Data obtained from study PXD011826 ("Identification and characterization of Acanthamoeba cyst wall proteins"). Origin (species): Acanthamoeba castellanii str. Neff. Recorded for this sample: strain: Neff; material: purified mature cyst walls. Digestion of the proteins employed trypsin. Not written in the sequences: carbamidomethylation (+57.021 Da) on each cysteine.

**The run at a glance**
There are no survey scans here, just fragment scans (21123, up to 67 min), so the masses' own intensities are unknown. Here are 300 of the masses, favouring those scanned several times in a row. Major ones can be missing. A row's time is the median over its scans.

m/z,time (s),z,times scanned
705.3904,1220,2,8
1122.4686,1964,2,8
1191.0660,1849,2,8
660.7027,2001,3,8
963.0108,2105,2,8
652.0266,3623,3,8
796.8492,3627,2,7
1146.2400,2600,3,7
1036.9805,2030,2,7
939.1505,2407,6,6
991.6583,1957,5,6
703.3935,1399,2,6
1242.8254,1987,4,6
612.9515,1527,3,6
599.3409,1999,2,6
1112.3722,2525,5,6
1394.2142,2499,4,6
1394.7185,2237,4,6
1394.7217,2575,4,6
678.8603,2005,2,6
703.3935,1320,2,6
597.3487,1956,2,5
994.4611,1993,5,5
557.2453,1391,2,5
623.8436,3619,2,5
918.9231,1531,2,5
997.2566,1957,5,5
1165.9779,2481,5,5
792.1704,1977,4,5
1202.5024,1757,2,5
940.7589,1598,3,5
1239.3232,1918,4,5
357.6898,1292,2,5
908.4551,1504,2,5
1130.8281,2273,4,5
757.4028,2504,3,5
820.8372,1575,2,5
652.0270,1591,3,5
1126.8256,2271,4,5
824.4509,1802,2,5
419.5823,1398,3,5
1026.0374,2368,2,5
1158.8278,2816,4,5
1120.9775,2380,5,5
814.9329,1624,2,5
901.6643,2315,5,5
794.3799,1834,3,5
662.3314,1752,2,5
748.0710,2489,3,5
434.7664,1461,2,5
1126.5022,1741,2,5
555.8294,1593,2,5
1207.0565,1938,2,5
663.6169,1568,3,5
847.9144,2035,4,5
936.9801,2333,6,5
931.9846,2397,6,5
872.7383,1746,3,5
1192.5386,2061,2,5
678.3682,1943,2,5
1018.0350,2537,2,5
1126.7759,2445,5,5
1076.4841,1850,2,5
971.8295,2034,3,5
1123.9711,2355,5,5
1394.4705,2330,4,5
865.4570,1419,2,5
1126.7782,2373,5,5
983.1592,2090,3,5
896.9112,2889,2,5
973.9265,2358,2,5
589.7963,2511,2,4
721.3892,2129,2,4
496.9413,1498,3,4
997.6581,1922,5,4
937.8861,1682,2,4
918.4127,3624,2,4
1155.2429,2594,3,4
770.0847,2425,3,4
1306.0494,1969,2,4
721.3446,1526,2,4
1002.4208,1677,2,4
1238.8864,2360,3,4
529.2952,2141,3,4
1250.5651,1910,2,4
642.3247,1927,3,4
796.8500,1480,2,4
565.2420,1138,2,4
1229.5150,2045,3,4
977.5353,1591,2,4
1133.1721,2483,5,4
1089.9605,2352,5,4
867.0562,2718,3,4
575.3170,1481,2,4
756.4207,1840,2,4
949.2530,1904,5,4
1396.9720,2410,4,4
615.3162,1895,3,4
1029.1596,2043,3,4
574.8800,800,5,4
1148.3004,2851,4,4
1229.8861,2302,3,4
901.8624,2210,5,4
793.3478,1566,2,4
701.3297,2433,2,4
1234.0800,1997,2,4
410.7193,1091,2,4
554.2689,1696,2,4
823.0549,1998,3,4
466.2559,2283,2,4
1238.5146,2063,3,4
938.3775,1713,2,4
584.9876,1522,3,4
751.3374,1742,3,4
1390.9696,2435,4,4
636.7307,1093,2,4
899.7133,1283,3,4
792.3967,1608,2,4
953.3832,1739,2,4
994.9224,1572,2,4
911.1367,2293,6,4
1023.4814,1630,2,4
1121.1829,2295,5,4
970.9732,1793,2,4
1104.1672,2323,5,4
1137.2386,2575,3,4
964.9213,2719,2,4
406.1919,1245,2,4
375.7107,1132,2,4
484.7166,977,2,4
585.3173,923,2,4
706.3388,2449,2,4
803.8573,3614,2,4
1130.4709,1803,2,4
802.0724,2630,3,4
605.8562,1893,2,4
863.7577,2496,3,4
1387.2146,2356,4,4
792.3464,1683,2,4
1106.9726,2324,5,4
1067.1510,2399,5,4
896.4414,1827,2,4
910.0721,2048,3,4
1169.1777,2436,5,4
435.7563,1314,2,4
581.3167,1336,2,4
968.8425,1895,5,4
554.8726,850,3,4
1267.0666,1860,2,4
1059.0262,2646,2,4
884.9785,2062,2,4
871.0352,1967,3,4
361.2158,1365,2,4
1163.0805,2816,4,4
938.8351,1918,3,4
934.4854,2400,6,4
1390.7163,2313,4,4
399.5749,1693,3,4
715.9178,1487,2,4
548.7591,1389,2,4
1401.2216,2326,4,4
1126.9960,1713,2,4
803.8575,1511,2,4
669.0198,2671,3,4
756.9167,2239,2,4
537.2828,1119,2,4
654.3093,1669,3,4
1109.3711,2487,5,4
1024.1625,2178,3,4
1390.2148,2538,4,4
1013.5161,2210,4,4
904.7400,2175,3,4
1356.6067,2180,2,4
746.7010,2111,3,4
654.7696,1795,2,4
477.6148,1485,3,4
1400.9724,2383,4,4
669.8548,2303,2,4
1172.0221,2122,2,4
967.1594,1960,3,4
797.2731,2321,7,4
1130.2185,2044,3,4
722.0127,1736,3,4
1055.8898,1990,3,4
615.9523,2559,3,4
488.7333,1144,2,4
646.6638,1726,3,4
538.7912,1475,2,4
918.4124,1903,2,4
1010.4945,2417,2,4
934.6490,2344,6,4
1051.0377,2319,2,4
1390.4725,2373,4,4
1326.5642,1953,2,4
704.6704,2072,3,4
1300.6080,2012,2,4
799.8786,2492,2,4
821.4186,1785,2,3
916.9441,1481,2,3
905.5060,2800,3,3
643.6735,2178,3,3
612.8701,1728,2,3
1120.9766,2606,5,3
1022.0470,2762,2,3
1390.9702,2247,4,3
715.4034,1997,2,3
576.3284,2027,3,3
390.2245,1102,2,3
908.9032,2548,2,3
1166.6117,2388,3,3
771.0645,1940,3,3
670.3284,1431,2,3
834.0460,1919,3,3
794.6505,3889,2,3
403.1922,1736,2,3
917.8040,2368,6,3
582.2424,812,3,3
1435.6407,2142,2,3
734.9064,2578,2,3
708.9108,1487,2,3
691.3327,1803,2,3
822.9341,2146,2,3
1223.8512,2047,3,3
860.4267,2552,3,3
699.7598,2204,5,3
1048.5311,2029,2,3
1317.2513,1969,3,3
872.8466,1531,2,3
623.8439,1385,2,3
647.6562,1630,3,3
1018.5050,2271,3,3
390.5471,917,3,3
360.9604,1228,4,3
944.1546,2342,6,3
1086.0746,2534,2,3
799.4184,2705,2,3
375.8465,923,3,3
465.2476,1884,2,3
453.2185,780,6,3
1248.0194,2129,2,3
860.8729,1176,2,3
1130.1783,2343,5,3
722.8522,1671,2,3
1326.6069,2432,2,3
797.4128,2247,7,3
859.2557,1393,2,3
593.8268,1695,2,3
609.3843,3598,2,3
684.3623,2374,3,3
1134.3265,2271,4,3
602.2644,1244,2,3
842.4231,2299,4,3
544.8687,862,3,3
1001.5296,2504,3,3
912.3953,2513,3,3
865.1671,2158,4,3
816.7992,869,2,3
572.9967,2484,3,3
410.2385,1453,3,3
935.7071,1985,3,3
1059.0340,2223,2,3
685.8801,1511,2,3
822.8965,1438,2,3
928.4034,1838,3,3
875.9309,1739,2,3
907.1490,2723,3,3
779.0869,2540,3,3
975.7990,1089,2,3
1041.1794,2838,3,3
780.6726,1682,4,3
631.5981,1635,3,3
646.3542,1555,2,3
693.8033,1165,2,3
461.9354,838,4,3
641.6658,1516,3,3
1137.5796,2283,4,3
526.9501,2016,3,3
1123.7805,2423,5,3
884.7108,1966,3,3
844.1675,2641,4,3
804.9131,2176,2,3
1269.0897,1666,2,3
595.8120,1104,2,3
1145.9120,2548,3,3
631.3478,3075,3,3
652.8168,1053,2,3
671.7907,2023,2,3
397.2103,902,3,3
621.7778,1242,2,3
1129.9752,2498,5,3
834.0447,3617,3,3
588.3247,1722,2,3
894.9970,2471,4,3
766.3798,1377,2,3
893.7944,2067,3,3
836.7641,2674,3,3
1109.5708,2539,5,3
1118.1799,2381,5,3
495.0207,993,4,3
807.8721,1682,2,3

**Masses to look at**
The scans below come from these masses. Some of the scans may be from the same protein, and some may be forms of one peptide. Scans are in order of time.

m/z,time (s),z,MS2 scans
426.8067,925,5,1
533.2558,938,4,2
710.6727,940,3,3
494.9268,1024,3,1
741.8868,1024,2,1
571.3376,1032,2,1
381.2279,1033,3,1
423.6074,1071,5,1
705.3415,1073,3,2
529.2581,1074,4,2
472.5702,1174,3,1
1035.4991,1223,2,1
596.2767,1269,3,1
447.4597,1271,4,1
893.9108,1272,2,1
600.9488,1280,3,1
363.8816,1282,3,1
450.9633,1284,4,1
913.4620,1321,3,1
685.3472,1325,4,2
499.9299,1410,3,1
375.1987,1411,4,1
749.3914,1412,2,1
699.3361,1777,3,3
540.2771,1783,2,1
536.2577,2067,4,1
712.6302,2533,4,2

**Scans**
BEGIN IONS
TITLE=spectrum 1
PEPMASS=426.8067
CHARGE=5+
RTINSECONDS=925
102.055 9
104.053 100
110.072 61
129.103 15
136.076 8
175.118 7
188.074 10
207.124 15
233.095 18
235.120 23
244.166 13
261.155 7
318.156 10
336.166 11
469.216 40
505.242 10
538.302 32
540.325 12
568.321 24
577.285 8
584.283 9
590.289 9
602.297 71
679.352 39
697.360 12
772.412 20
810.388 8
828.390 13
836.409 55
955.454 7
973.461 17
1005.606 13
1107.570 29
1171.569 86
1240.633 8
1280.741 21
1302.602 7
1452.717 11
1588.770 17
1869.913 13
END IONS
Top candidate: MESNRPLMPTHPHPNM(ox)PK
Confidence: 90%
Source protein: Hemerythrin hhe cation binding subfamily protein (ACA1_272250, L8HFD2)
Fragment assignments: 244.166 y2 | 505.242 y4 | 602.297 y5 | 836.409 y7 | 973.461 y8 | 1171.569 y10 | 1302.602 y11 | 1869.913 y16 | 828.390 b7 | 129.103 y1-H2O | 772.412 y7-CH4SO | 1107.570 y10-CH4SO | 577.285 y10-H2O 2+ | 810.388 b7-H2O | 233.095 a2 | 207.124 int. HP-CO | 235.120 int. HP | 318.156 int. PTH-H2O | 336.166 int. PTH | 102.055 imm(E) | 104.053 imm(M) | 110.072 imm(H)

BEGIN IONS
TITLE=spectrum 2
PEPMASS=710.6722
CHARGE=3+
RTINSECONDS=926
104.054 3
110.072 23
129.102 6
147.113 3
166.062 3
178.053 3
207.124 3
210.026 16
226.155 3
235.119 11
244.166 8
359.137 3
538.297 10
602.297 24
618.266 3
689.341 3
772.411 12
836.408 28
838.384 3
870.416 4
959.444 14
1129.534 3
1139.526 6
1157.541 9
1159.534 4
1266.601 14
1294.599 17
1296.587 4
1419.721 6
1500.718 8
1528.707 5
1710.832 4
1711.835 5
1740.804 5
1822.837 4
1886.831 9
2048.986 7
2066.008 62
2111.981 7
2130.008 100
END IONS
The same neutral mass as scan 1, at another charge and at about the same time. Shared peaks include that scan's y2, y5 and y7.
Top candidate: MESNRPLMPTHPHPNM(ox)PK
Confidence: 90%
Source protein: Hemerythrin hhe cation binding subfamily protein (ACA1_272250, L8HFD2)
Fragment assignments: 147.113 y1 | 244.166 y2 | 602.297 y5 | 836.408 y7 | 618.266 b5 | 959.444 b8 | 1157.541 b10 | 1294.599 b11 | 1528.707 b13 | 870.416 b15 2+ | 1886.831 b16 | 129.102 y1-H2O | 226.155 y2-H2O | 538.297 y5-CH4SO | 772.411 y7-CH4SO | 1139.526 b10-H2O | 1822.837 b16-CH4SO | 1266.601 a11 | 1500.718 a13 | 689.341 p-CH4SO 3+ | 2130.008 p | 359.137 int. PNM(ox) | 104.054 imm(M) | 110.072 imm(H)

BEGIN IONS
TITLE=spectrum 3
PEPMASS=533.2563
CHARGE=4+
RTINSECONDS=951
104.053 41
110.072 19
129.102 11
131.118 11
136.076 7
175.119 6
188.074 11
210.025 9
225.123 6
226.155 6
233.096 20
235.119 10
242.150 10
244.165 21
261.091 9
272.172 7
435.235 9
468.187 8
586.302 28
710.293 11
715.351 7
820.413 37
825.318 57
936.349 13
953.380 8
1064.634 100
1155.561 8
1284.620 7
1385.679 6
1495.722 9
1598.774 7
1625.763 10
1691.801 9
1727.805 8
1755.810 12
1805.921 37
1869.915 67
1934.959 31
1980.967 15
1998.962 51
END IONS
Top candidate: MESNRPLM(ox)PTHPHPNMPK
Confidence: 85%
Source protein: Hemerythrin hhe cation binding subfamily protein (ACA1_272250, L8HFD2)
Fragment assignments: 244.165 y2 | 586.302 y5 | 820.413 y7 | 1869.915 y16 | 1998.962 y17 | 261.091 b2 | 1755.810 b15 | 129.102 y1-H2O | 226.155 y2-H2O | 1495.722 y13-NH3 | 1805.921 y16-CH4SO | 1934.959 y17-CH4SO | 1980.967 y17-H2O | 1691.801 b15-CH4SO | 233.096 a2 | 1727.805 a15 | 235.119 int. HP | 104.053 imm(M) | 110.072 imm(H)
Further peaks fit a co-eluting peptide: LQDCDYPR (2+), giving 175.119 y1 | 242.150 b2 | 272.172 y2 | 435.235 y3 | 710.293 y5 | 825.318 y6 | 953.380 y7

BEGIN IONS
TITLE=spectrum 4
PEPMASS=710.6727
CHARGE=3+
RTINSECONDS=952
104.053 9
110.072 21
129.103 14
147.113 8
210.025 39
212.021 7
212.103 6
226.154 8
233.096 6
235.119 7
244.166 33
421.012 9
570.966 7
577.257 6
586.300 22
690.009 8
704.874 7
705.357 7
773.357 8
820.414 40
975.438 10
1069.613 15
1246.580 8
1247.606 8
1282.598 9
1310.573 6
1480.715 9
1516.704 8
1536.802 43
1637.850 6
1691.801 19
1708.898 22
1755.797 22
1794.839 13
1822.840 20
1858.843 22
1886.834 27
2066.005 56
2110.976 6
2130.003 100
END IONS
The same neutral mass as scan 3, at another charge and at about the same time. Shared peaks include that scan's b15, y2, y5 and y7.
Top candidate: MESNRPLM(ox)PTHPHPNMPK
Confidence: 70%
Runners-up: M(ox)ESNRPLMPTHPHPNMPK (prob. 20%)
Too few site-determining ions to place the modification firmly.
Source protein: Hemerythrin hhe cation binding subfamily protein (ACA1_272250, L8HFD2)
Fragment assignments (first sequence): 147.113 y1 | 244.166 y2 | 586.300 y5 | 820.414 y7 | 975.438 b8 | 1755.797 b15 | 1886.834 b16 | 129.103 y1-H2O | 226.154 y2-H2O | 1480.715 b13-CH4SO | 1691.801 b15-CH4SO | 1822.840 b16-CH4SO | 233.096 a2 | 1858.843 a16 | 2130.003 p | 577.257 int. PHPNM | 104.053 imm(M) | 110.072 imm(H)

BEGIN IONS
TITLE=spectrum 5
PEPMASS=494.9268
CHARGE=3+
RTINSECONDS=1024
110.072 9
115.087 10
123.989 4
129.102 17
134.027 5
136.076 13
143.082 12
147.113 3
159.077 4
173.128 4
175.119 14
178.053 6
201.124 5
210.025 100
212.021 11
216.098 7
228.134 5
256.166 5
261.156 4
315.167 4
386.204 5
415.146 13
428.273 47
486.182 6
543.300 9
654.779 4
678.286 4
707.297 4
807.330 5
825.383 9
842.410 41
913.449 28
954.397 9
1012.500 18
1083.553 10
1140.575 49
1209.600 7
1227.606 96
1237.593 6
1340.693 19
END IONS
Top candidate: AALSGAVAPSDDPRR
Confidence: 99%
Source protein: Rho guanine dissociation factor isoform 2, putative (ACA1_174240, L8HGS9)
Fragment assignments: 175.119 y1 | 428.273 y3 | 543.300 y4 | 842.410 y7 | 913.449 y8 | 1083.553 y10 | 1140.575 y11 | 1227.606 y12 | 1340.693 y13 | 143.082 b2 | 256.166 b3 | 825.383 y7-NH3 | 1209.600 y12-H2O | 115.087 a2 | 173.128 int. LS-CO | 201.124 int. LS | 216.098 int. SGA | 228.134 int. GAV | 315.167 int. SGAV | 415.146 int. PSDD

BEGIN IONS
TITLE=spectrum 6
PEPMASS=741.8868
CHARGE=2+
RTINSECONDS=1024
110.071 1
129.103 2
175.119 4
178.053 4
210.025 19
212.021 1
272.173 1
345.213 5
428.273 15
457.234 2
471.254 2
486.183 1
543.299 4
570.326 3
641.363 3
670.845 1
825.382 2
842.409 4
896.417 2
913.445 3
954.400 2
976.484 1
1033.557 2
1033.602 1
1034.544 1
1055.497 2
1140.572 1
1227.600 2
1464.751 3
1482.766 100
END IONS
The same neutral mass as scan 5, in a different charge state and at about the same time. Recurring here: scan 5's y1, y3, y4, y7, y8, y11 and y12.
Top candidate: AALSGAVAPSDDPRR
Confidence: 99%
Source protein: Rho guanine dissociation factor isoform 2, putative (ACA1_174240, L8HGS9)
Fragment assignments: 175.119 y1 | 428.273 y3 | 543.299 y4 | 842.409 y7 | 913.445 y8 | 457.234 y8 2+ | 1140.572 y11 | 1227.600 y12 | 670.845 y13 2+ | 471.254 b6 | 570.326 b7 | 641.363 b8 | 1055.497 b12 | 825.382 y7-NH3 | 896.417 y8-NH3 | 1482.766 p

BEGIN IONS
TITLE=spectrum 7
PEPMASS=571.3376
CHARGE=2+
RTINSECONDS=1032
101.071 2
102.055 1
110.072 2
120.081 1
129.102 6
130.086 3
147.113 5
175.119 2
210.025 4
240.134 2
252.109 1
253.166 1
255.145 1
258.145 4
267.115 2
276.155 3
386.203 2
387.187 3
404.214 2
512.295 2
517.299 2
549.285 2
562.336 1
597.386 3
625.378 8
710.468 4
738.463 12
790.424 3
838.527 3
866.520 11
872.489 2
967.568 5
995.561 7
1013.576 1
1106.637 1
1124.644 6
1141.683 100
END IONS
Top candidate: IRNQILQEK
Confidence: 99%
Source protein: Ribosomal protein L4/L1 family (ACA1_288360, L8HIT8)
Fragment assignments: 147.113 y1 | 276.155 y2 | 404.214 y3 | 517.299 y4 | 872.489 y7 | 512.295 b4 | 625.378 b5 | 738.463 b6 | 866.520 b7 | 995.561 b8 | 129.102 y1-H2O | 130.086 y1-NH3 | 258.145 y2-H2O | 386.203 y3-H2O | 387.187 y3-NH3 | 253.166 b2-NH3 | 597.386 a5 | 710.468 a6 | 838.527 a7 | 967.568 a8 | 562.336 p-H2O 2+ | 101.071 imm(Q) | 102.055 imm(E)

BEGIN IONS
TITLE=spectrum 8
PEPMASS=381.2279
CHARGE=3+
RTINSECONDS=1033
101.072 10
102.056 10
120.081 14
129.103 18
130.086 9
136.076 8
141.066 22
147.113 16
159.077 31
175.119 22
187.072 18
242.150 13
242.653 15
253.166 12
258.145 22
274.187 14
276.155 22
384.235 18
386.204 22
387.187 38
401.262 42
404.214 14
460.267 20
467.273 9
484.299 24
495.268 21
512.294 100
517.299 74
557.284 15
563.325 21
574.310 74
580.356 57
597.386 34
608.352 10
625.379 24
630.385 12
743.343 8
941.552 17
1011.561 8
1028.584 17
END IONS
Same neutral mass as scan 7, at another charge and at about the same time. The peaks in common include scan 7's b4, b5, y1, y2, y3 and y4.
Top candidate: IRNQILQEK
Confidence: 99%
Source protein: Ribosomal protein L4/L1 family (ACA1_288360, L8HIT8)
Fragment assignments: 147.113 y1 | 276.155 y2 | 404.214 y3 | 517.299 y4 | 630.385 y5 | 1028.584 y8 | 384.235 b3 | 512.294 b4 | 625.379 b5 | 129.103 y1-H2O | 130.086 y1-NH3 | 258.145 y2-H2O | 386.204 y3-H2O | 387.187 y3-NH3 | 1011.561 y8-NH3 | 253.166 b2-NH3 | 495.268 b4-NH3 | 608.352 b5-NH3 | 484.299 a4 | 597.386 a5 | 242.150 int. QI | 101.072 imm(Q) | 102.056 imm(E)

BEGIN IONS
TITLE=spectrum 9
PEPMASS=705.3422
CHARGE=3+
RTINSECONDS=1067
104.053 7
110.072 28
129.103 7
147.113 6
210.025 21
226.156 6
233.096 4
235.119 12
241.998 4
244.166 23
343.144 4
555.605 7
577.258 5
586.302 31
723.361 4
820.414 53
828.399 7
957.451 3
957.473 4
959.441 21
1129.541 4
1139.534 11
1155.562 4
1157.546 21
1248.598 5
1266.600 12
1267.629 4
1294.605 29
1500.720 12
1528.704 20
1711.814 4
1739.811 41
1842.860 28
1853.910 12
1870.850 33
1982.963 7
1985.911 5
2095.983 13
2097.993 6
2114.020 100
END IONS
Against scan 2, this peptide measures about 15.99 Da lighter. Recurring here: scan 2's b8, b10, b11, b13, y1 and y2. Moved by the same mass: that scan's b16 to 1870.850, y5 to 586.302, y7 to 820.414.
Top candidate: MESNRPLMPTHPHPNMPK
Confidence: 99%
Source protein: Hemerythrin hhe cation binding subfamily protein (ACA1_272250, L8HFD2)
Fragment assignments: 147.113 y1 | 244.166 y2 | 586.302 y5 | 723.361 y6 | 820.414 y7 | 957.473 y8 | 1155.562 y10 | 1853.910 y16 | 1982.963 y17 | 828.399 b7 | 959.441 b8 | 1157.546 b10 | 1294.605 b11 | 1528.704 b13 | 1739.811 b15 | 1870.850 b16 | 129.103 y1-H2O | 226.156 y2-H2O | 1139.534 b10-H2O | 233.096 a2 | 1266.600 a11 | 1500.720 a13 | 1711.814 a15 | 1842.860 a16 | 2114.020 p | 235.119 int. HP | 343.144 int. PNM | 577.258 int. PHPNM | 104.053 imm(M) | 110.072 imm(H)

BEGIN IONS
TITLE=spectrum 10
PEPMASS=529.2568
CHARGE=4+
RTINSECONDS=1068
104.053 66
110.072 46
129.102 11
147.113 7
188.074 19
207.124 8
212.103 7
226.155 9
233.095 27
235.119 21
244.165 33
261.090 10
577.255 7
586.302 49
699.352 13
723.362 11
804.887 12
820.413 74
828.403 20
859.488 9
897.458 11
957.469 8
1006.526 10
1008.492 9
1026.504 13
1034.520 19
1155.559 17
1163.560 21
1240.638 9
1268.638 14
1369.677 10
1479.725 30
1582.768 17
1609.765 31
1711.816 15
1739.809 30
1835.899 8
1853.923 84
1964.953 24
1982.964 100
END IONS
The same neutral mass as scan 9, at another charge and at about the same time. Shared peaks include that scan's y1, y2, y5, y6, y7, y8, y16 and y17.
Top candidate: MESNRPLMPTHPHPNMPK
Confidence: 99%
Source protein: Hemerythrin hhe cation binding subfamily protein (ACA1_272250, L8HFD2)
Fragment assignments: 147.113 y1 | 244.165 y2 | 586.302 y5 | 723.362 y6 | 820.413 y7 | 957.469 y8 | 1853.923 y16 | 1982.964 y17 | 261.090 b2 | 828.403 b7 | 1739.809 b15 | 129.102 y1-H2O | 226.155 y2-H2O | 1479.725 y13-NH3 | 1835.899 y16-H2O | 1964.953 y17-H2O | 233.095 a2 | 1711.816 a15 | 207.124 int. HP-CO | 212.103 int. PN | 235.119 int. HP | 577.255 int. PHPNM | 104.053 imm(M) | 110.072 imm(H)

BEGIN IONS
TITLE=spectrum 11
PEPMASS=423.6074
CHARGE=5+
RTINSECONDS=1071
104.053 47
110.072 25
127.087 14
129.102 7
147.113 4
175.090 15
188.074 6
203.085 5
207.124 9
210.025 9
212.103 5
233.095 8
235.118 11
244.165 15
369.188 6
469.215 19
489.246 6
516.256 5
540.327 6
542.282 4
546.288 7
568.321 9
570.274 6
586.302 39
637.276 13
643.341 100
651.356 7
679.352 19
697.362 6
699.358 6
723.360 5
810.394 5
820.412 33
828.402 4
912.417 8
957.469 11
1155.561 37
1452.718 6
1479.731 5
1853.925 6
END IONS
Same neutral mass as scan 10, at another charge and at about the same time. Recurring here: scan 10's b7, y1, y2, y5, y6, y7, y8 and y16.
Top candidate: MESNRPLMPTHPHPNMPK
Confidence: 99%
Source protein: Hemerythrin hhe cation binding subfamily protein (ACA1_272250, L8HFD2)
Fragment assignments: 147.113 y1 | 244.165 y2 | 489.246 y4 | 586.302 y5 | 723.360 y6 | 820.412 y7 | 957.469 y8 | 1155.561 y10 | 1853.925 y16 | 828.402 b7 | 129.102 y1-H2O | 1479.731 y13-NH3 | 810.394 b7-H2O | 570.274 b10-H2O 2+ | 233.095 a2 | 207.124 int. HP-CO | 212.103 int. PN | 235.118 int. HP | 104.053 imm(M) | 110.072 imm(H)

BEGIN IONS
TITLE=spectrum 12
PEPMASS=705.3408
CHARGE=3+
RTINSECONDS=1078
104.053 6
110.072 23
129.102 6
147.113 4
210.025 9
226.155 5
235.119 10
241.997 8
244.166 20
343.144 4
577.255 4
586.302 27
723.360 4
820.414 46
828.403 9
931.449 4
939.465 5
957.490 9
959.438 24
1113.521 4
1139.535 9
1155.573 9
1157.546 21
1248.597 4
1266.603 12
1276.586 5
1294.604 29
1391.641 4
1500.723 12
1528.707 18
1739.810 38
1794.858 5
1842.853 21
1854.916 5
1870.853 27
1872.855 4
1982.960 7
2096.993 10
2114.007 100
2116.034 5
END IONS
The same neutral mass as scan 11, at another charge and at about the same time. The peaks in common include scan 11's b7, y1, y2, y5, y6, y7 and y10.
Top candidate: MESNRPLMPTHPHPNMPK
Confidence: 99%
Source protein: Hemerythrin hhe cation binding subfamily protein (ACA1_272250, L8HFD2)
Fragment assignments: 147.113 y1 | 244.166 y2 | 586.302 y5 | 723.360 y6 | 820.414 y7 | 1155.573 y10 | 1982.960 y17 | 828.403 b7 | 959.438 b8 | 1157.546 b10 | 1294.604 b11 | 1528.707 b13 | 1739.810 b15 | 1870.853 b16 | 129.102 y1-H2O | 226.155 y2-H2O | 1139.535 b10-H2O | 1276.586 b11-H2O | 931.449 a8 | 1266.603 a11 | 1500.723 a13 | 1842.853 a16 | 2114.007 p | 235.119 int. HP | 343.144 int. PNM | 577.255 int. PHPNM | 104.053 imm(M) | 110.072 imm(H)

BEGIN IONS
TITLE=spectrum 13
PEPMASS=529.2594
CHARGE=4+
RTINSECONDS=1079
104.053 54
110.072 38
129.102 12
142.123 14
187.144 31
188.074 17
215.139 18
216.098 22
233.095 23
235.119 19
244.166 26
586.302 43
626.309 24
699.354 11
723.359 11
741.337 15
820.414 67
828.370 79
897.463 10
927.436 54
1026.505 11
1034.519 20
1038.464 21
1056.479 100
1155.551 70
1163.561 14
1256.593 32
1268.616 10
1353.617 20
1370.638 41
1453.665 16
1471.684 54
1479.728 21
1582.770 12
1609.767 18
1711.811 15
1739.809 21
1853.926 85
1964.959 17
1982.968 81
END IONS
The same neutral mass as scan 9, in a different charge state and at about the same time. The peaks in common include scan 9's b15, y2, y5, y6, y7, y16 and y17.
Top candidate: MESNRPLMPTHPHPNMPK
Confidence: 99%
Source protein: Hemerythrin hhe cation binding subfamily protein (ACA1_272250, L8HFD2)
Fragment assignments: 244.166 y2 | 586.302 y5 | 723.359 y6 | 820.414 y7 | 1853.926 y16 | 1982.968 y17 | 1739.809 b15 | 129.102 y1-H2O | 1479.728 y13-NH3 | 1964.959 y17-H2O | 233.095 a2 | 1711.811 a15 | 235.119 int. HP | 104.053 imm(M) | 110.072 imm(H)

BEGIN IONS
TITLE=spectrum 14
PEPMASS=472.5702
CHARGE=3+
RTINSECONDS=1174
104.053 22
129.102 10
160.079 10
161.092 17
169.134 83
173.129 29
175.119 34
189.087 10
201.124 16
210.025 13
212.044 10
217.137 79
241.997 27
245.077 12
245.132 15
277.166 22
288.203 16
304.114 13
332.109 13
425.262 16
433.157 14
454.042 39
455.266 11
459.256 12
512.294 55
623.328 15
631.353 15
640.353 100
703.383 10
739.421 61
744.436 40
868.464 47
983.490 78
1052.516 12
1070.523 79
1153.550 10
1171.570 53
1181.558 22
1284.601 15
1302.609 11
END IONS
Top candidate: IMTSDEVQSHLR
Confidence: 99%
Source protein: Ribosomal protein L4/L1 family (ACA1_288360, L8HIT8)
Fragment assignments: 175.119 y1 | 288.203 y2 | 425.262 y3 | 512.294 y4 | 640.353 y5 | 739.421 y6 | 868.464 y7 | 983.490 y8 | 1070.523 y9 | 1171.570 y10 | 1302.609 y11 | 245.132 b2 | 623.328 y5-NH3 | 1052.516 y9-H2O | 1153.550 y10-H2O | 1284.601 y11-H2O | 217.137 a2 | 161.092 int. TS-CO | 189.087 int. TS | 245.077 int. DE | 304.114 int. TSD | 332.109 int. SDE | 433.157 int. TSDE | 104.053 imm(M)

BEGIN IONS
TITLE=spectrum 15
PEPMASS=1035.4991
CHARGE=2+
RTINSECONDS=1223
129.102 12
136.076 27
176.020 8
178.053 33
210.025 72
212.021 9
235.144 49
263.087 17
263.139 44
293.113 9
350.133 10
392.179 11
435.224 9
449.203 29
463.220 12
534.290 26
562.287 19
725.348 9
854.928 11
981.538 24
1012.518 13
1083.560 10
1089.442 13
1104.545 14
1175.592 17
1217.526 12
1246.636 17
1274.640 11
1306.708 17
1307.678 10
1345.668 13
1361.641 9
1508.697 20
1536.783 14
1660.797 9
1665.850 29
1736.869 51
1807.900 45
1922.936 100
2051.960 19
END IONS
Top candidate: VYEGIYKKPEVTEEAADQ(deam)
Confidence: 99%
Source protein: Ribosomal protein L4/L1 family (ACA1_288360, L8HIT8)
Fragment assignments: 263.087 y2 | 1089.442 y10 | 1345.668 y12 | 1508.697 y13 | 263.139 b2 | 392.179 b3 | 449.203 b4 | 562.287 b5 | 725.348 b6 | 981.538 b8 | 1306.708 b11 | 1536.783 b13 | 1665.850 b14 | 1736.869 b15 | 1807.900 b16 | 1922.936 b17 | 1660.797 y15-H2O | 235.144 a2 | 534.290 a5 | 293.113 int. YE | 350.133 int. YEG | 463.220 int. YEGI | 136.076 imm(Y)

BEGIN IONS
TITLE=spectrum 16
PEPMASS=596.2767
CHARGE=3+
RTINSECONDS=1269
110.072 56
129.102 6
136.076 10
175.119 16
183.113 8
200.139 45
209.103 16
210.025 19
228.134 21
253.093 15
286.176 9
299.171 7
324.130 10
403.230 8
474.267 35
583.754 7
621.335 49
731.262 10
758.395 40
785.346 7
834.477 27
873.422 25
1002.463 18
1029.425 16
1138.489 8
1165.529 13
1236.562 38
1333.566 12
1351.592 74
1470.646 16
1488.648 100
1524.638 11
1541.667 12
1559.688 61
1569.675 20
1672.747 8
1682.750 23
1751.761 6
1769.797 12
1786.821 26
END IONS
Top candidate: NLAHDAYEDHFAVER
Confidence: 99%
Source protein: Hemerythrin hhe cation binding subfamily protein (ACA1_272250, L8HFD2)
Fragment assignments: 175.119 y1 | 403.230 y3 | 474.267 y4 | 621.335 y5 | 758.395 y6 | 873.422 y7 | 1002.463 y8 | 1165.529 y9 | 1236.562 y10 | 1351.592 y11 | 1488.648 y12 | 1559.688 y13 | 228.134 b2 | 299.171 b3 | 1029.425 b9 | 1470.646 y12-H2O | 1541.667 y13-H2O | 200.139 a2 | 1786.821 p | 209.103 int. AH | 253.093 int. HD | 324.130 int. AHD | 110.072 imm(H) | 136.076 imm(Y)

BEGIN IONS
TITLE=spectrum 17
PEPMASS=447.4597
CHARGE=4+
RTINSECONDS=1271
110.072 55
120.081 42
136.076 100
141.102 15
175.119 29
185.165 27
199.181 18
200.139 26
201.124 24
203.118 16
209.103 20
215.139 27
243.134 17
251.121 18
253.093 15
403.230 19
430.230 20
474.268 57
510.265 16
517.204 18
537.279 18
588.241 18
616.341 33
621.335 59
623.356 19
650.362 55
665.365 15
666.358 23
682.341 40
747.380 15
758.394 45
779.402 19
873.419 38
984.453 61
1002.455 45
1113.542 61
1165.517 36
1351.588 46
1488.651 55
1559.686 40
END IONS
Same neutral mass as scan 16, at another charge and at about the same time. Recurring here: scan 16's y5, y6, y7, y8, y9, y11, y12 and y13.
Top candidate: NLAHDAYEDHFAVER
Confidence: 99%
Source protein: Hemerythrin hhe cation binding subfamily protein (ACA1_272250, L8HFD2)
Fragment assignments: 175.119 y1 | 403.230 y3 | 474.268 y4 | 621.335 y5 | 758.394 y6 | 873.419 y7 | 1002.455 y8 | 1165.517 y9 | 1351.588 y11 | 1488.651 y12 | 1559.686 y13 | 984.453 y8-H2O | 200.139 a2 | 209.103 int. AH | 253.093 int. HD | 110.072 imm(H) | 120.081 imm(F) | 136.076 imm(Y)

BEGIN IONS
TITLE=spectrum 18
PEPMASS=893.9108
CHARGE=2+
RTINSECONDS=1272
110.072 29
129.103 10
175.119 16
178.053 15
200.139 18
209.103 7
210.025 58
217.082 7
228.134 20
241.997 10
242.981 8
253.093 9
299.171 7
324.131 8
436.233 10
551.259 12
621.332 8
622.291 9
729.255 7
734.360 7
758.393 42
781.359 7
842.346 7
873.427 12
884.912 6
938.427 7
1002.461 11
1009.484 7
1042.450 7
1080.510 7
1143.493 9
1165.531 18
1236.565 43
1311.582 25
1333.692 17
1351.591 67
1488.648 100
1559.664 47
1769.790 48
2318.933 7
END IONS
The same neutral mass as scan 16, at another charge and at about the same time. Recurring here: scan 16's y6, y7, y8, y9, y10, y11, y12 and y13.
Top candidate: NLAHDAYEDHFAVER
Confidence: 99%
Source protein: Hemerythrin hhe cation binding subfamily protein (ACA1_272250, L8HFD2)
Fragment assignments: 175.119 y1 | 621.332 y5 | 758.393 y6 | 873.427 y7 | 1002.461 y8 | 1165.531 y9 | 1236.565 y10 | 1351.591 y11 | 1488.648 y12 | 1559.664 y13 | 228.134 b2 | 299.171 b3 | 436.233 b4 | 551.259 b5 | 622.291 b6 | 200.139 a2 | 884.912 p-H2O 2+ | 209.103 int. AH | 253.093 int. HD | 324.131 int. AHD | 110.072 imm(H)

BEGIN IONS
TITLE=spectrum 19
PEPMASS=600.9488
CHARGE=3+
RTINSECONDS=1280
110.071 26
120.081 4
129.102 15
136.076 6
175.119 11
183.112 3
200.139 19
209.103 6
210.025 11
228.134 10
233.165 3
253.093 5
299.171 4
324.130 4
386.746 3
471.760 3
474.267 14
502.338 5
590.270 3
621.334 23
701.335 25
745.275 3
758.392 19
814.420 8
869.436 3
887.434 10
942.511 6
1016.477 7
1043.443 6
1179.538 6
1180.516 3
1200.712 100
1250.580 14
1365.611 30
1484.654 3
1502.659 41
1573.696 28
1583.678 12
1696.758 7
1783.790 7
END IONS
Top candidate: none found

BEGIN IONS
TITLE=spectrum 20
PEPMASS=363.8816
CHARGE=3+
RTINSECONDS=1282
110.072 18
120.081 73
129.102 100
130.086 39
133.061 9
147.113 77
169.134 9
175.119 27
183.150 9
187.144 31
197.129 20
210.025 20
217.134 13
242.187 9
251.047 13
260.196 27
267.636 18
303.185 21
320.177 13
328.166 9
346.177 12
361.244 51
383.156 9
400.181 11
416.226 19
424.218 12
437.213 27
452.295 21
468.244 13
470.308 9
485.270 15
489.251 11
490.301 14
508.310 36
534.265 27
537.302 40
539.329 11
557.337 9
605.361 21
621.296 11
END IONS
Top candidate: LKDQPFTLK
Confidence: 99%
Source protein: Rho guanine dissociation factor isoform 2, putative (ACA1_174240, L8HGS9)
Fragment assignments: 147.113 y1 | 260.196 y2 | 361.244 y3 | 508.310 y4 | 605.361 y5 | 303.185 y5 2+ | 242.187 b2 | 485.270 b4 | 129.102 y1-H2O | 130.086 y1-NH3 | 490.301 y4-H2O | 468.244 b4-NH3 | 328.166 int. PFT-H2O | 346.177 int. PFT | 120.081 imm(F)

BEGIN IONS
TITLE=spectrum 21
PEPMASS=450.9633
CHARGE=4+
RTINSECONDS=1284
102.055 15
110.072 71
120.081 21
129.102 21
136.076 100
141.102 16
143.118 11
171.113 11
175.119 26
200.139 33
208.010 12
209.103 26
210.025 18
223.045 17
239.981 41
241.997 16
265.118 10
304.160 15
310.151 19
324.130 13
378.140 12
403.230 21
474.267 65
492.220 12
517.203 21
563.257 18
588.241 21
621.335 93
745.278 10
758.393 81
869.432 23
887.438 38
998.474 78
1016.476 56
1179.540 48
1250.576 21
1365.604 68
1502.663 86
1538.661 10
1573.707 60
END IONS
Top candidate: no confident match

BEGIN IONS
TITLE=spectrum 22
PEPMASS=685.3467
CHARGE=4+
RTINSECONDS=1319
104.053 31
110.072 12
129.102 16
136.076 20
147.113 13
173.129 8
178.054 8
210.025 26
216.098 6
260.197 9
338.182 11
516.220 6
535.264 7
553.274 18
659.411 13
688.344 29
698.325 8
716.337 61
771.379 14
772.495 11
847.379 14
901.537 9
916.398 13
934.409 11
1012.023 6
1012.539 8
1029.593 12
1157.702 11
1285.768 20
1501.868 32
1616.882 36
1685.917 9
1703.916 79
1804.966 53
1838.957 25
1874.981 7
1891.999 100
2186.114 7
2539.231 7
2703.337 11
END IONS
Top candidate: SLHSQYMSTSDTDKKQELANTLIK
Confidence: 99%
Source protein: Hemerythrin hhe cation binding subfamily protein (ACA1_272250, L8HFD2)
Fragment assignments: 147.113 y1 | 260.197 y2 | 659.411 y6 | 772.495 y7 | 901.537 y8 | 1029.593 y9 | 1501.868 y13 | 1616.882 y14 | 1703.916 y15 | 1804.966 y16 | 1891.999 y17 | 1012.023 y18 2+ | 2186.114 y19 | 338.182 b3 | 553.274 b5 | 716.337 b6 | 847.379 b7 | 934.409 b8 | 129.102 y1-H2O | 1685.917 y15-H2O | 1874.981 y17-NH3 | 535.264 b5-H2O | 698.325 b6-H2O | 916.398 b8-H2O | 173.129 a2 | 688.344 a6 | 216.098 int. SQ | 516.220 int. HSQY | 104.053 imm(M) | 110.072 imm(H) | 136.076 imm(Y)

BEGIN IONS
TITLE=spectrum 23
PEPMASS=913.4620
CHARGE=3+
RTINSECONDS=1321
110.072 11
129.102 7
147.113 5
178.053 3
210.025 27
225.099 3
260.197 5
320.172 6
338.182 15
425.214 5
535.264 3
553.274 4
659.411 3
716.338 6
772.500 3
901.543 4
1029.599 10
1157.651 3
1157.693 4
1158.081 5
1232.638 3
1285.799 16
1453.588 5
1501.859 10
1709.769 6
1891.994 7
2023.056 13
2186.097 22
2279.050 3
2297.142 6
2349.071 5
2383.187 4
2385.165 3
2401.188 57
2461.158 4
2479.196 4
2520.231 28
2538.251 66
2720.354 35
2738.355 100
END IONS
Same neutral mass as scan 22, at another charge and at about the same time. Recurring here: scan 22's y2, y6, y7, y8, y9, y13, y17 and y19.
Top candidate: SLHSQYMSTSDTDKKQELANTLIK
Confidence: 99%
Source protein: Hemerythrin hhe cation binding subfamily protein (ACA1_272250, L8HFD2)
Fragment assignments: 147.113 y1 | 260.197 y2 | 659.411 y6 | 772.500 y7 | 901.543 y8 | 1029.599 y9 | 1157.693 y10 | 1285.799 y11 | 1501.859 y13 | 1891.994 y17 | 2023.056 y18 | 2186.097 y19 | 2401.188 y21 | 2538.251 y22 | 338.182 b3 | 425.214 b4 | 553.274 b5 | 716.338 b6 | 1453.588 b13 | 1709.769 b15 | 2479.196 b22 | 129.102 y1-H2O | 2297.142 y20-NH3 | 2383.187 y21-H2O | 2520.231 y22-H2O | 320.172 b3-H2O | 535.264 b5-H2O | 2349.071 b21-NH3 | 2461.158 b22-H2O | 2738.355 p | 225.099 int. HS | 110.072 imm(H)

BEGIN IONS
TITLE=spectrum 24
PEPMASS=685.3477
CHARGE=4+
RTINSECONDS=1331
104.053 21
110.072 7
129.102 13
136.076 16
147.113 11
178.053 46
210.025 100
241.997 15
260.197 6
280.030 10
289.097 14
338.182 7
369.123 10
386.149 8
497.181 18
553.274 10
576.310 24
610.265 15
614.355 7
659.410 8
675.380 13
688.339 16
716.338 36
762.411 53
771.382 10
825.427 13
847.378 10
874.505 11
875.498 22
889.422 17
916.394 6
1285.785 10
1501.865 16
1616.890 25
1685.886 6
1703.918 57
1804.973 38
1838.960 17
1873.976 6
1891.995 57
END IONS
Same neutral mass as scan 23, at another charge and at about the same time. Recurring here: that scan's b5, b6, y1, y2, y6, y11, y13 and y17.
Top candidate: SLHSQYMSTSDTDKKQELANTLIK
Confidence: 99%
Source protein: Hemerythrin hhe cation binding subfamily protein (ACA1_272250, L8HFD2)
Fragment assignments: 147.113 y1 | 260.197 y2 | 659.410 y6 | 1285.785 y11 | 1501.865 y13 | 1616.890 y14 | 1703.918 y15 | 1804.973 y16 | 1891.995 y17 | 338.182 b3 | 553.274 b5 | 716.338 b6 | 847.378 b7 | 129.102 y1-H2O | 1873.976 y17-H2O | 916.394 b8-H2O | 688.339 a6 | 104.053 imm(M) | 110.072 imm(H) | 136.076 imm(Y)

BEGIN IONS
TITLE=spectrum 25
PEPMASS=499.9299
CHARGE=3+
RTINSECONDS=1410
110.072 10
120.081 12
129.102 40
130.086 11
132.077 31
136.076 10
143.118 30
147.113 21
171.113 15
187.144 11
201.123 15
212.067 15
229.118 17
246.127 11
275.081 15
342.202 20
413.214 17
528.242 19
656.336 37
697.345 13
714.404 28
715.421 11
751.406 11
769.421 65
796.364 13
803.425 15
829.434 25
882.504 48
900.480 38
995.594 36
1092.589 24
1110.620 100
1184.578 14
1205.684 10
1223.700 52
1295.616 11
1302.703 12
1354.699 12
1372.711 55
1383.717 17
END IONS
Top candidate: NCLDLIIKDHEK
Confidence: 99%
Source protein: Hemerythrin hhe cation binding subfamily protein (ACA1_272250, L8HFD2)
Fragment assignments: 147.113 y1 | 413.214 y3 | 528.242 y4 | 656.336 y5 | 769.421 y6 | 882.504 y7 | 995.594 y8 | 1110.620 y9 | 1223.700 y10 | 275.081 b2 | 129.102 y1-H2O | 130.086 y1-NH3 | 751.406 y6-H2O | 1205.684 y10-H2O | 201.123 int. LD-CO | 229.118 int. LD | 342.202 int. LDL | 110.072 imm(H)

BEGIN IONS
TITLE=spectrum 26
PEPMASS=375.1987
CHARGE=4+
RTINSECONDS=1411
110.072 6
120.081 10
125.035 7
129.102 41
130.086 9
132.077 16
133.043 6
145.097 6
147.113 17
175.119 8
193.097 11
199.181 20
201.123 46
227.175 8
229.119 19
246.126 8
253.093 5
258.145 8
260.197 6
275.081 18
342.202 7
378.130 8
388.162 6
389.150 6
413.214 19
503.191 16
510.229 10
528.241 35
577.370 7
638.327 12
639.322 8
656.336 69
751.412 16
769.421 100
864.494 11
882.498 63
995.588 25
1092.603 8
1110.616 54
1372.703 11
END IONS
Same neutral mass as scan 25, in a different charge state and at about the same time. The peaks in common include that scan's y1, y3, y4, y5, y6, y7, y8 and y9.
Top candidate: NCLDLIIKDHEK
Confidence: 99%
Source protein: Hemerythrin hhe cation binding subfamily protein (ACA1_272250, L8HFD2)
Fragment assignments: 147.113 y1 | 413.214 y3 | 528.241 y4 | 656.336 y5 | 769.421 y6 | 882.498 y7 | 995.588 y8 | 1110.616 y9 | 275.081 b2 | 388.162 b3 | 503.191 b4 | 129.102 y1-H2O | 130.086 y1-NH3 | 258.145 y2-H2O | 510.229 y4-H2O | 638.327 y5-H2O | 751.412 y6-H2O | 864.494 y7-H2O | 1092.603 y9-H2O | 199.181 int. LI-CO | 201.123 int. LD-CO | 227.175 int. LI | 229.119 int. LD | 253.093 int. DH | 342.202 int. LDL | 389.150 int. CLD | 110.072 imm(H) | 133.043 imm(C(cam))

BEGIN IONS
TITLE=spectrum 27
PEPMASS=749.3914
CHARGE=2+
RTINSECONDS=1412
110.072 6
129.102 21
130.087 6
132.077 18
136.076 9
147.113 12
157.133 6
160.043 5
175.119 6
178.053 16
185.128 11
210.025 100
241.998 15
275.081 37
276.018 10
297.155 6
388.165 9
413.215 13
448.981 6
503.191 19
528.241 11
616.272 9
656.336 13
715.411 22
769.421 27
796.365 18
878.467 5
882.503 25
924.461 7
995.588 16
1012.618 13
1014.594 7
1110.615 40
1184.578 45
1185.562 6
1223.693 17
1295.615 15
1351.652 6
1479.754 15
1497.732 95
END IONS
Same neutral mass as scan 25, in a different charge state and at about the same time. Shared peaks include that scan's y3, y4, y5, y6, y7, y8, y9 and y10.
Top candidate: NCLDLIIKDHEK
Confidence: 99%
Source protein: Hemerythrin hhe cation binding subfamily protein (ACA1_272250, L8HFD2)
Fragment assignments: 147.113 y1 | 413.215 y3 | 528.241 y4 | 656.336 y5 | 769.421 y6 | 882.503 y7 | 995.588 y8 | 1110.615 y9 | 1223.693 y10 | 275.081 b2 | 388.165 b3 | 503.191 b4 | 616.272 b5 | 129.102 y1-H2O | 130.087 y1-NH3 | 110.072 imm(H)

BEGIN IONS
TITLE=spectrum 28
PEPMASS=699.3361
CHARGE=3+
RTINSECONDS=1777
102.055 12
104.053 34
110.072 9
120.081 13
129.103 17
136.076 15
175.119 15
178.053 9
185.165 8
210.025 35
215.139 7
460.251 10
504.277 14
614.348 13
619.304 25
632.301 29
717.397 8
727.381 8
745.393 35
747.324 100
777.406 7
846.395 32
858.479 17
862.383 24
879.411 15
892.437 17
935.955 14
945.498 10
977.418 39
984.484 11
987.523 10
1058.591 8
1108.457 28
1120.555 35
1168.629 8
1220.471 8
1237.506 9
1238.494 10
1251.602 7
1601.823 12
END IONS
Top candidate: KVDMGTILEMDNEDESLR picked at isotope +1
Confidence: 90%
Source protein: Rho guanine dissociation factor isoform 2, putative (ACA1_174240, L8HGS9)
Fragment assignments: 175.119 y1 | 504.277 y4 | 619.304 y5 | 862.383 y7 | 977.418 y8 | 1108.457 y9 | 1237.506 y10 | 632.301 b6 | 745.393 b7 | 858.479 b8 | 987.523 b9 | 1220.471 y10-NH3 | 727.381 b7-H2O | 717.397 a7 | 102.055 imm(E) | 104.053 imm(M)

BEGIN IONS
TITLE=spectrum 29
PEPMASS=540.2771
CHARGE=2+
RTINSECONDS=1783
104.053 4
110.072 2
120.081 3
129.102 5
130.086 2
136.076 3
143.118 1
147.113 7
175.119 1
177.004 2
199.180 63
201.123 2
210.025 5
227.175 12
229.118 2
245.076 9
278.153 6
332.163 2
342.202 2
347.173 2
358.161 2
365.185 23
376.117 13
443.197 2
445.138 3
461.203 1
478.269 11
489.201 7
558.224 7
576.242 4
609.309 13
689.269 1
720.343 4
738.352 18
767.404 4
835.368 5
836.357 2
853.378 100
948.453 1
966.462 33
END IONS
Top candidate: LLDEMLSMK
Confidence: 99%
Source protein: Hemerythrin hhe cation binding subfamily protein (ACA1_272250, L8HFD2)
Fragment assignments: 147.113 y1 | 278.153 y2 | 365.185 y3 | 478.269 y4 | 609.309 y5 | 738.352 y6 | 853.378 y7 | 966.462 y8 | 227.175 b2 | 342.202 b3 | 129.102 y1-H2O | 130.086 y1-NH3 | 347.173 y3-H2O | 720.343 y6-H2O | 835.368 y7-H2O | 836.357 y7-NH3 | 948.453 y8-H2O | 199.180 a2 | 201.123 int. LS | 229.118 int. LD | 245.076 int. DE | 332.163 int. MLS | 358.161 int. LDE | 376.117 int. DEM | 461.203 int. EMLS | 489.201 int. LDEM | 104.053 imm(M)

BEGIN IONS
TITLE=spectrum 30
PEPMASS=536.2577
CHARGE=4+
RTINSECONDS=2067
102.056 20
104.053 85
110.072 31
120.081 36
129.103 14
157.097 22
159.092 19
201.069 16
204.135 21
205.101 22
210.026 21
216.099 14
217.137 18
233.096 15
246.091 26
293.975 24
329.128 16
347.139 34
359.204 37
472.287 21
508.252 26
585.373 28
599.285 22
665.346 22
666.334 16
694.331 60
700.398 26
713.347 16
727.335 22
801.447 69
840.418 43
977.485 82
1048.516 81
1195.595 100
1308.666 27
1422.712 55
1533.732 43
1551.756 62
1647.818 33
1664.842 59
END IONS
Top candidate: MNTMIENLFAHIQHEEGK
Confidence: 99%
Source protein: Hemerythrin hhe cation binding subfamily protein (ACA1_272250, L8HFD2)
Fragment assignments: 204.135 y2 | 599.285 y5 | 727.335 y6 | 840.418 y7 | 977.485 y8 | 1048.516 y9 | 1195.595 y10 | 1308.666 y11 | 1422.712 y12 | 1551.756 y13 | 1664.842 y14 | 246.091 b2 | 347.139 b3 | 129.103 y1-H2O | 1533.732 y13-H2O | 1647.818 y14-NH3 | 329.128 b3-H2O | 205.101 int. TM-CO | 216.099 int. NT | 233.096 int. TM | 102.056 imm(E) | 104.053 imm(M) | 110.072 imm(H) | 120.081 imm(F)
Further peaks fit a co-eluting peptide: HIEQWITDLLPSR (3+), giving 359.204 y3 | 472.287 y4 | 508.252 b4 | 585.373 y5 | 694.331 b5 | 700.398 y6 | 801.447 y7

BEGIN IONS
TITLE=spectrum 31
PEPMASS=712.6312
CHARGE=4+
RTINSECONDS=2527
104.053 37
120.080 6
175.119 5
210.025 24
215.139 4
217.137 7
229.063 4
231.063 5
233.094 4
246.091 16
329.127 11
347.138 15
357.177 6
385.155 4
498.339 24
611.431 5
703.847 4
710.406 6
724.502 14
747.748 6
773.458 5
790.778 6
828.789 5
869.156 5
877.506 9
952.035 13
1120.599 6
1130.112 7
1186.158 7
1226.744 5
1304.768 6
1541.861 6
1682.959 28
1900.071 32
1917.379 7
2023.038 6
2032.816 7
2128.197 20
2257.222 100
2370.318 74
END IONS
Compared with scan 30, the neutral mass is about 705.49 Da heavier. Recurring here: scan 30's b2 and b3. Shifted by that mass: that scan's y5 to 1304.768 (y11 here), y8 to 1682.959 (y14 here), y12 to 2128.197 (y18 here), y13 to 2257.222 (y19 here), y14 to 2370.318 (y20 here).
Top candidate: MNTMIENLFAHIQHEEGKLLPLLR
Confidence: 99%
Source protein: Hemerythrin hhe cation binding subfamily protein (ACA1_272250, L8HFD2)
Fragment assignments: 175.119 y1 | 498.339 y4 | 611.431 y5 | 724.502 y6 | 1304.768 y11 | 773.458 y13 2+ | 1682.959 y14 | 877.506 y15 2+ | 2128.197 y18 | 2257.222 y19 | 2370.318 y20 | 790.778 y20 3+ | 246.091 b2 | 347.138 b3 | 1120.599 y19-NH3 2+ | 229.063 b2-NH3 | 329.127 b3-H2O | 233.094 int. TM | 357.177 int. IEN | 104.053 imm(M) | 120.080 imm(F)

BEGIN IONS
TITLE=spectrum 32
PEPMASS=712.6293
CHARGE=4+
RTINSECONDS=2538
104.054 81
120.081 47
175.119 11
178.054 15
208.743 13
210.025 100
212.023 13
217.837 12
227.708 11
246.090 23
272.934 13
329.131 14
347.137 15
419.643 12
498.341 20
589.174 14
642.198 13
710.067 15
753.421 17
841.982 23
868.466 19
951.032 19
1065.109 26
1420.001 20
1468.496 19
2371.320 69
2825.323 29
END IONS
The same precursor as scan 31 and at about the same time. Shared peaks include that scan's b2, b3, y1 and y4.
Top candidate: MNTMIENLFAHIQHEEGKLLPLLR
Confidence: 90%
Source protein: Hemerythrin hhe cation binding subfamily protein (ACA1_272250, L8HFD2)
Fragment assignments: 175.119 y1 | 498.341 y4 | 841.982 y14 2+ | 951.032 y16 2+ | 710.067 y18 3+ | 246.090 b2 | 347.137 b3 | 329.131 b3-H2O | 104.054 imm(M) | 120.081 imm(F)

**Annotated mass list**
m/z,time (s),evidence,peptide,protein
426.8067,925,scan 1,MESNRPLMPTHPHPNM(ox)PK,Hemerythrin hhe cation binding subfamily protein (L8HFD2)
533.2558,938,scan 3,MESNRPLM(ox)PTHPHPNMPK,Hemerythrin hhe cation binding subfamily protein (L8HFD2)
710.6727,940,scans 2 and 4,MESNRPLMPTHPHPNM(ox)PK,Hemerythrin hhe cation binding subfamily protein (L8HFD2)
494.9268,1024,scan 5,AALSGAVAPSDDPRR,"Rho guanine dissociation factor isoform 2, putative (L8HGS9)"
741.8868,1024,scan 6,AALSGAVAPSDDPRR,"Rho guanine dissociation factor isoform 2, putative (L8HGS9)"
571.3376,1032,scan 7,IRNQILQEK,Ribosomal protein L4/L1 family (L8HIT8)
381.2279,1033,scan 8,IRNQILQEK,Ribosomal protein L4/L1 family (L8HIT8)
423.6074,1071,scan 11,MESNRPLMPTHPHPNMPK,Hemerythrin hhe cation binding subfamily protein (L8HFD2)
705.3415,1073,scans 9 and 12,MESNRPLMPTHPHPNMPK,Hemerythrin hhe cation binding subfamily protein (L8HFD2)
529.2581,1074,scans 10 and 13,MESNRPLMPTHPHPNMPK,Hemerythrin hhe cation binding subfamily protein (L8HFD2)
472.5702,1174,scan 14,IMTSDEVQSHLR,Ribosomal protein L4/L1 family (L8HIT8)
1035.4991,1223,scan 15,VYEGIYKKPEVTEEAADQ(deam),Ribosomal protein L4/L1 family (L8HIT8)
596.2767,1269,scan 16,NLAHDAYEDHFAVER,Hemerythrin hhe cation binding subfamily protein (L8HFD2)
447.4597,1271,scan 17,NLAHDAYEDHFAVER,Hemerythrin hhe cation binding subfamily protein (L8HFD2)
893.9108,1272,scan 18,NLAHDAYEDHFAVER,Hemerythrin hhe cation binding subfamily protein (L8HFD2)
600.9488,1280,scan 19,unassigned,-
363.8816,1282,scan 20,LKDQPFTLK,"Rho guanine dissociation factor isoform 2, putative (L8HGS9)"
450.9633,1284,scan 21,unassigned,-
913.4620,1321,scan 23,SLHSQYMSTSDTDKKQELANTLIK,Hemerythrin hhe cation binding subfamily protein (L8HFD2)
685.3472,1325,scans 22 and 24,SLHSQYMSTSDTDKKQELANTLIK,Hemerythrin hhe cation binding subfamily protein (L8HFD2)
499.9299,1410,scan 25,NCLDLIIKDHEK,Hemerythrin hhe cation binding subfamily protein (L8HFD2)
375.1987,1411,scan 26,NCLDLIIKDHEK,Hemerythrin hhe cation binding subfamily protein (L8HFD2)
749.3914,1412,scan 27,NCLDLIIKDHEK,Hemerythrin hhe cation binding subfamily protein (L8HFD2)
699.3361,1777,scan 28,KVDMGTILEMDNEDESLR picked at isotope +1,"Rho guanine dissociation factor isoform 2, putative (L8HGS9)"
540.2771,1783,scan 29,LLDEMLSMK,Hemerythrin hhe cation binding subfamily protein (L8HFD2)
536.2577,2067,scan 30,MNTMIENLFAHIQHEEGK,Hemerythrin hhe cation binding subfamily protein (L8HFD2)
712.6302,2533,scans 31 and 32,MNTMIENLFAHIQHEEGKLLPLLR,Hemerythrin hhe cation binding subfamily protein (L8HFD2)

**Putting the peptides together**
- Scans 1, 2, 3, 4, 9, 10, 11, 12, 13, 16, 17, 18, 22, 23, 24, 25, 26, 27, 29, 30, 31 and 32: 7 peptides of Hemerythrin hhe cation binding subfamily protein (ACA1_272250, L8HFD2). These scans cover residues 5-16, 19-42, 68-91, 103-126 and 141-158 of its 187 residues.
- Scans 5, 6, 20 and 28: 3 peptides of Rho guanine dissociation factor isoform 2, putative (ACA1_174240, L8HGS9). These scans cover residues 18-35, 45-59 and 90-98 of its 199 residues.
- Scans 7, 8, 14 and 15: 3 peptides of Ribosomal protein L4/L1 family (ACA1_288360, L8HIT8). These scans cover residues 277-288, 321-329 and 369-386 of its 386 residues.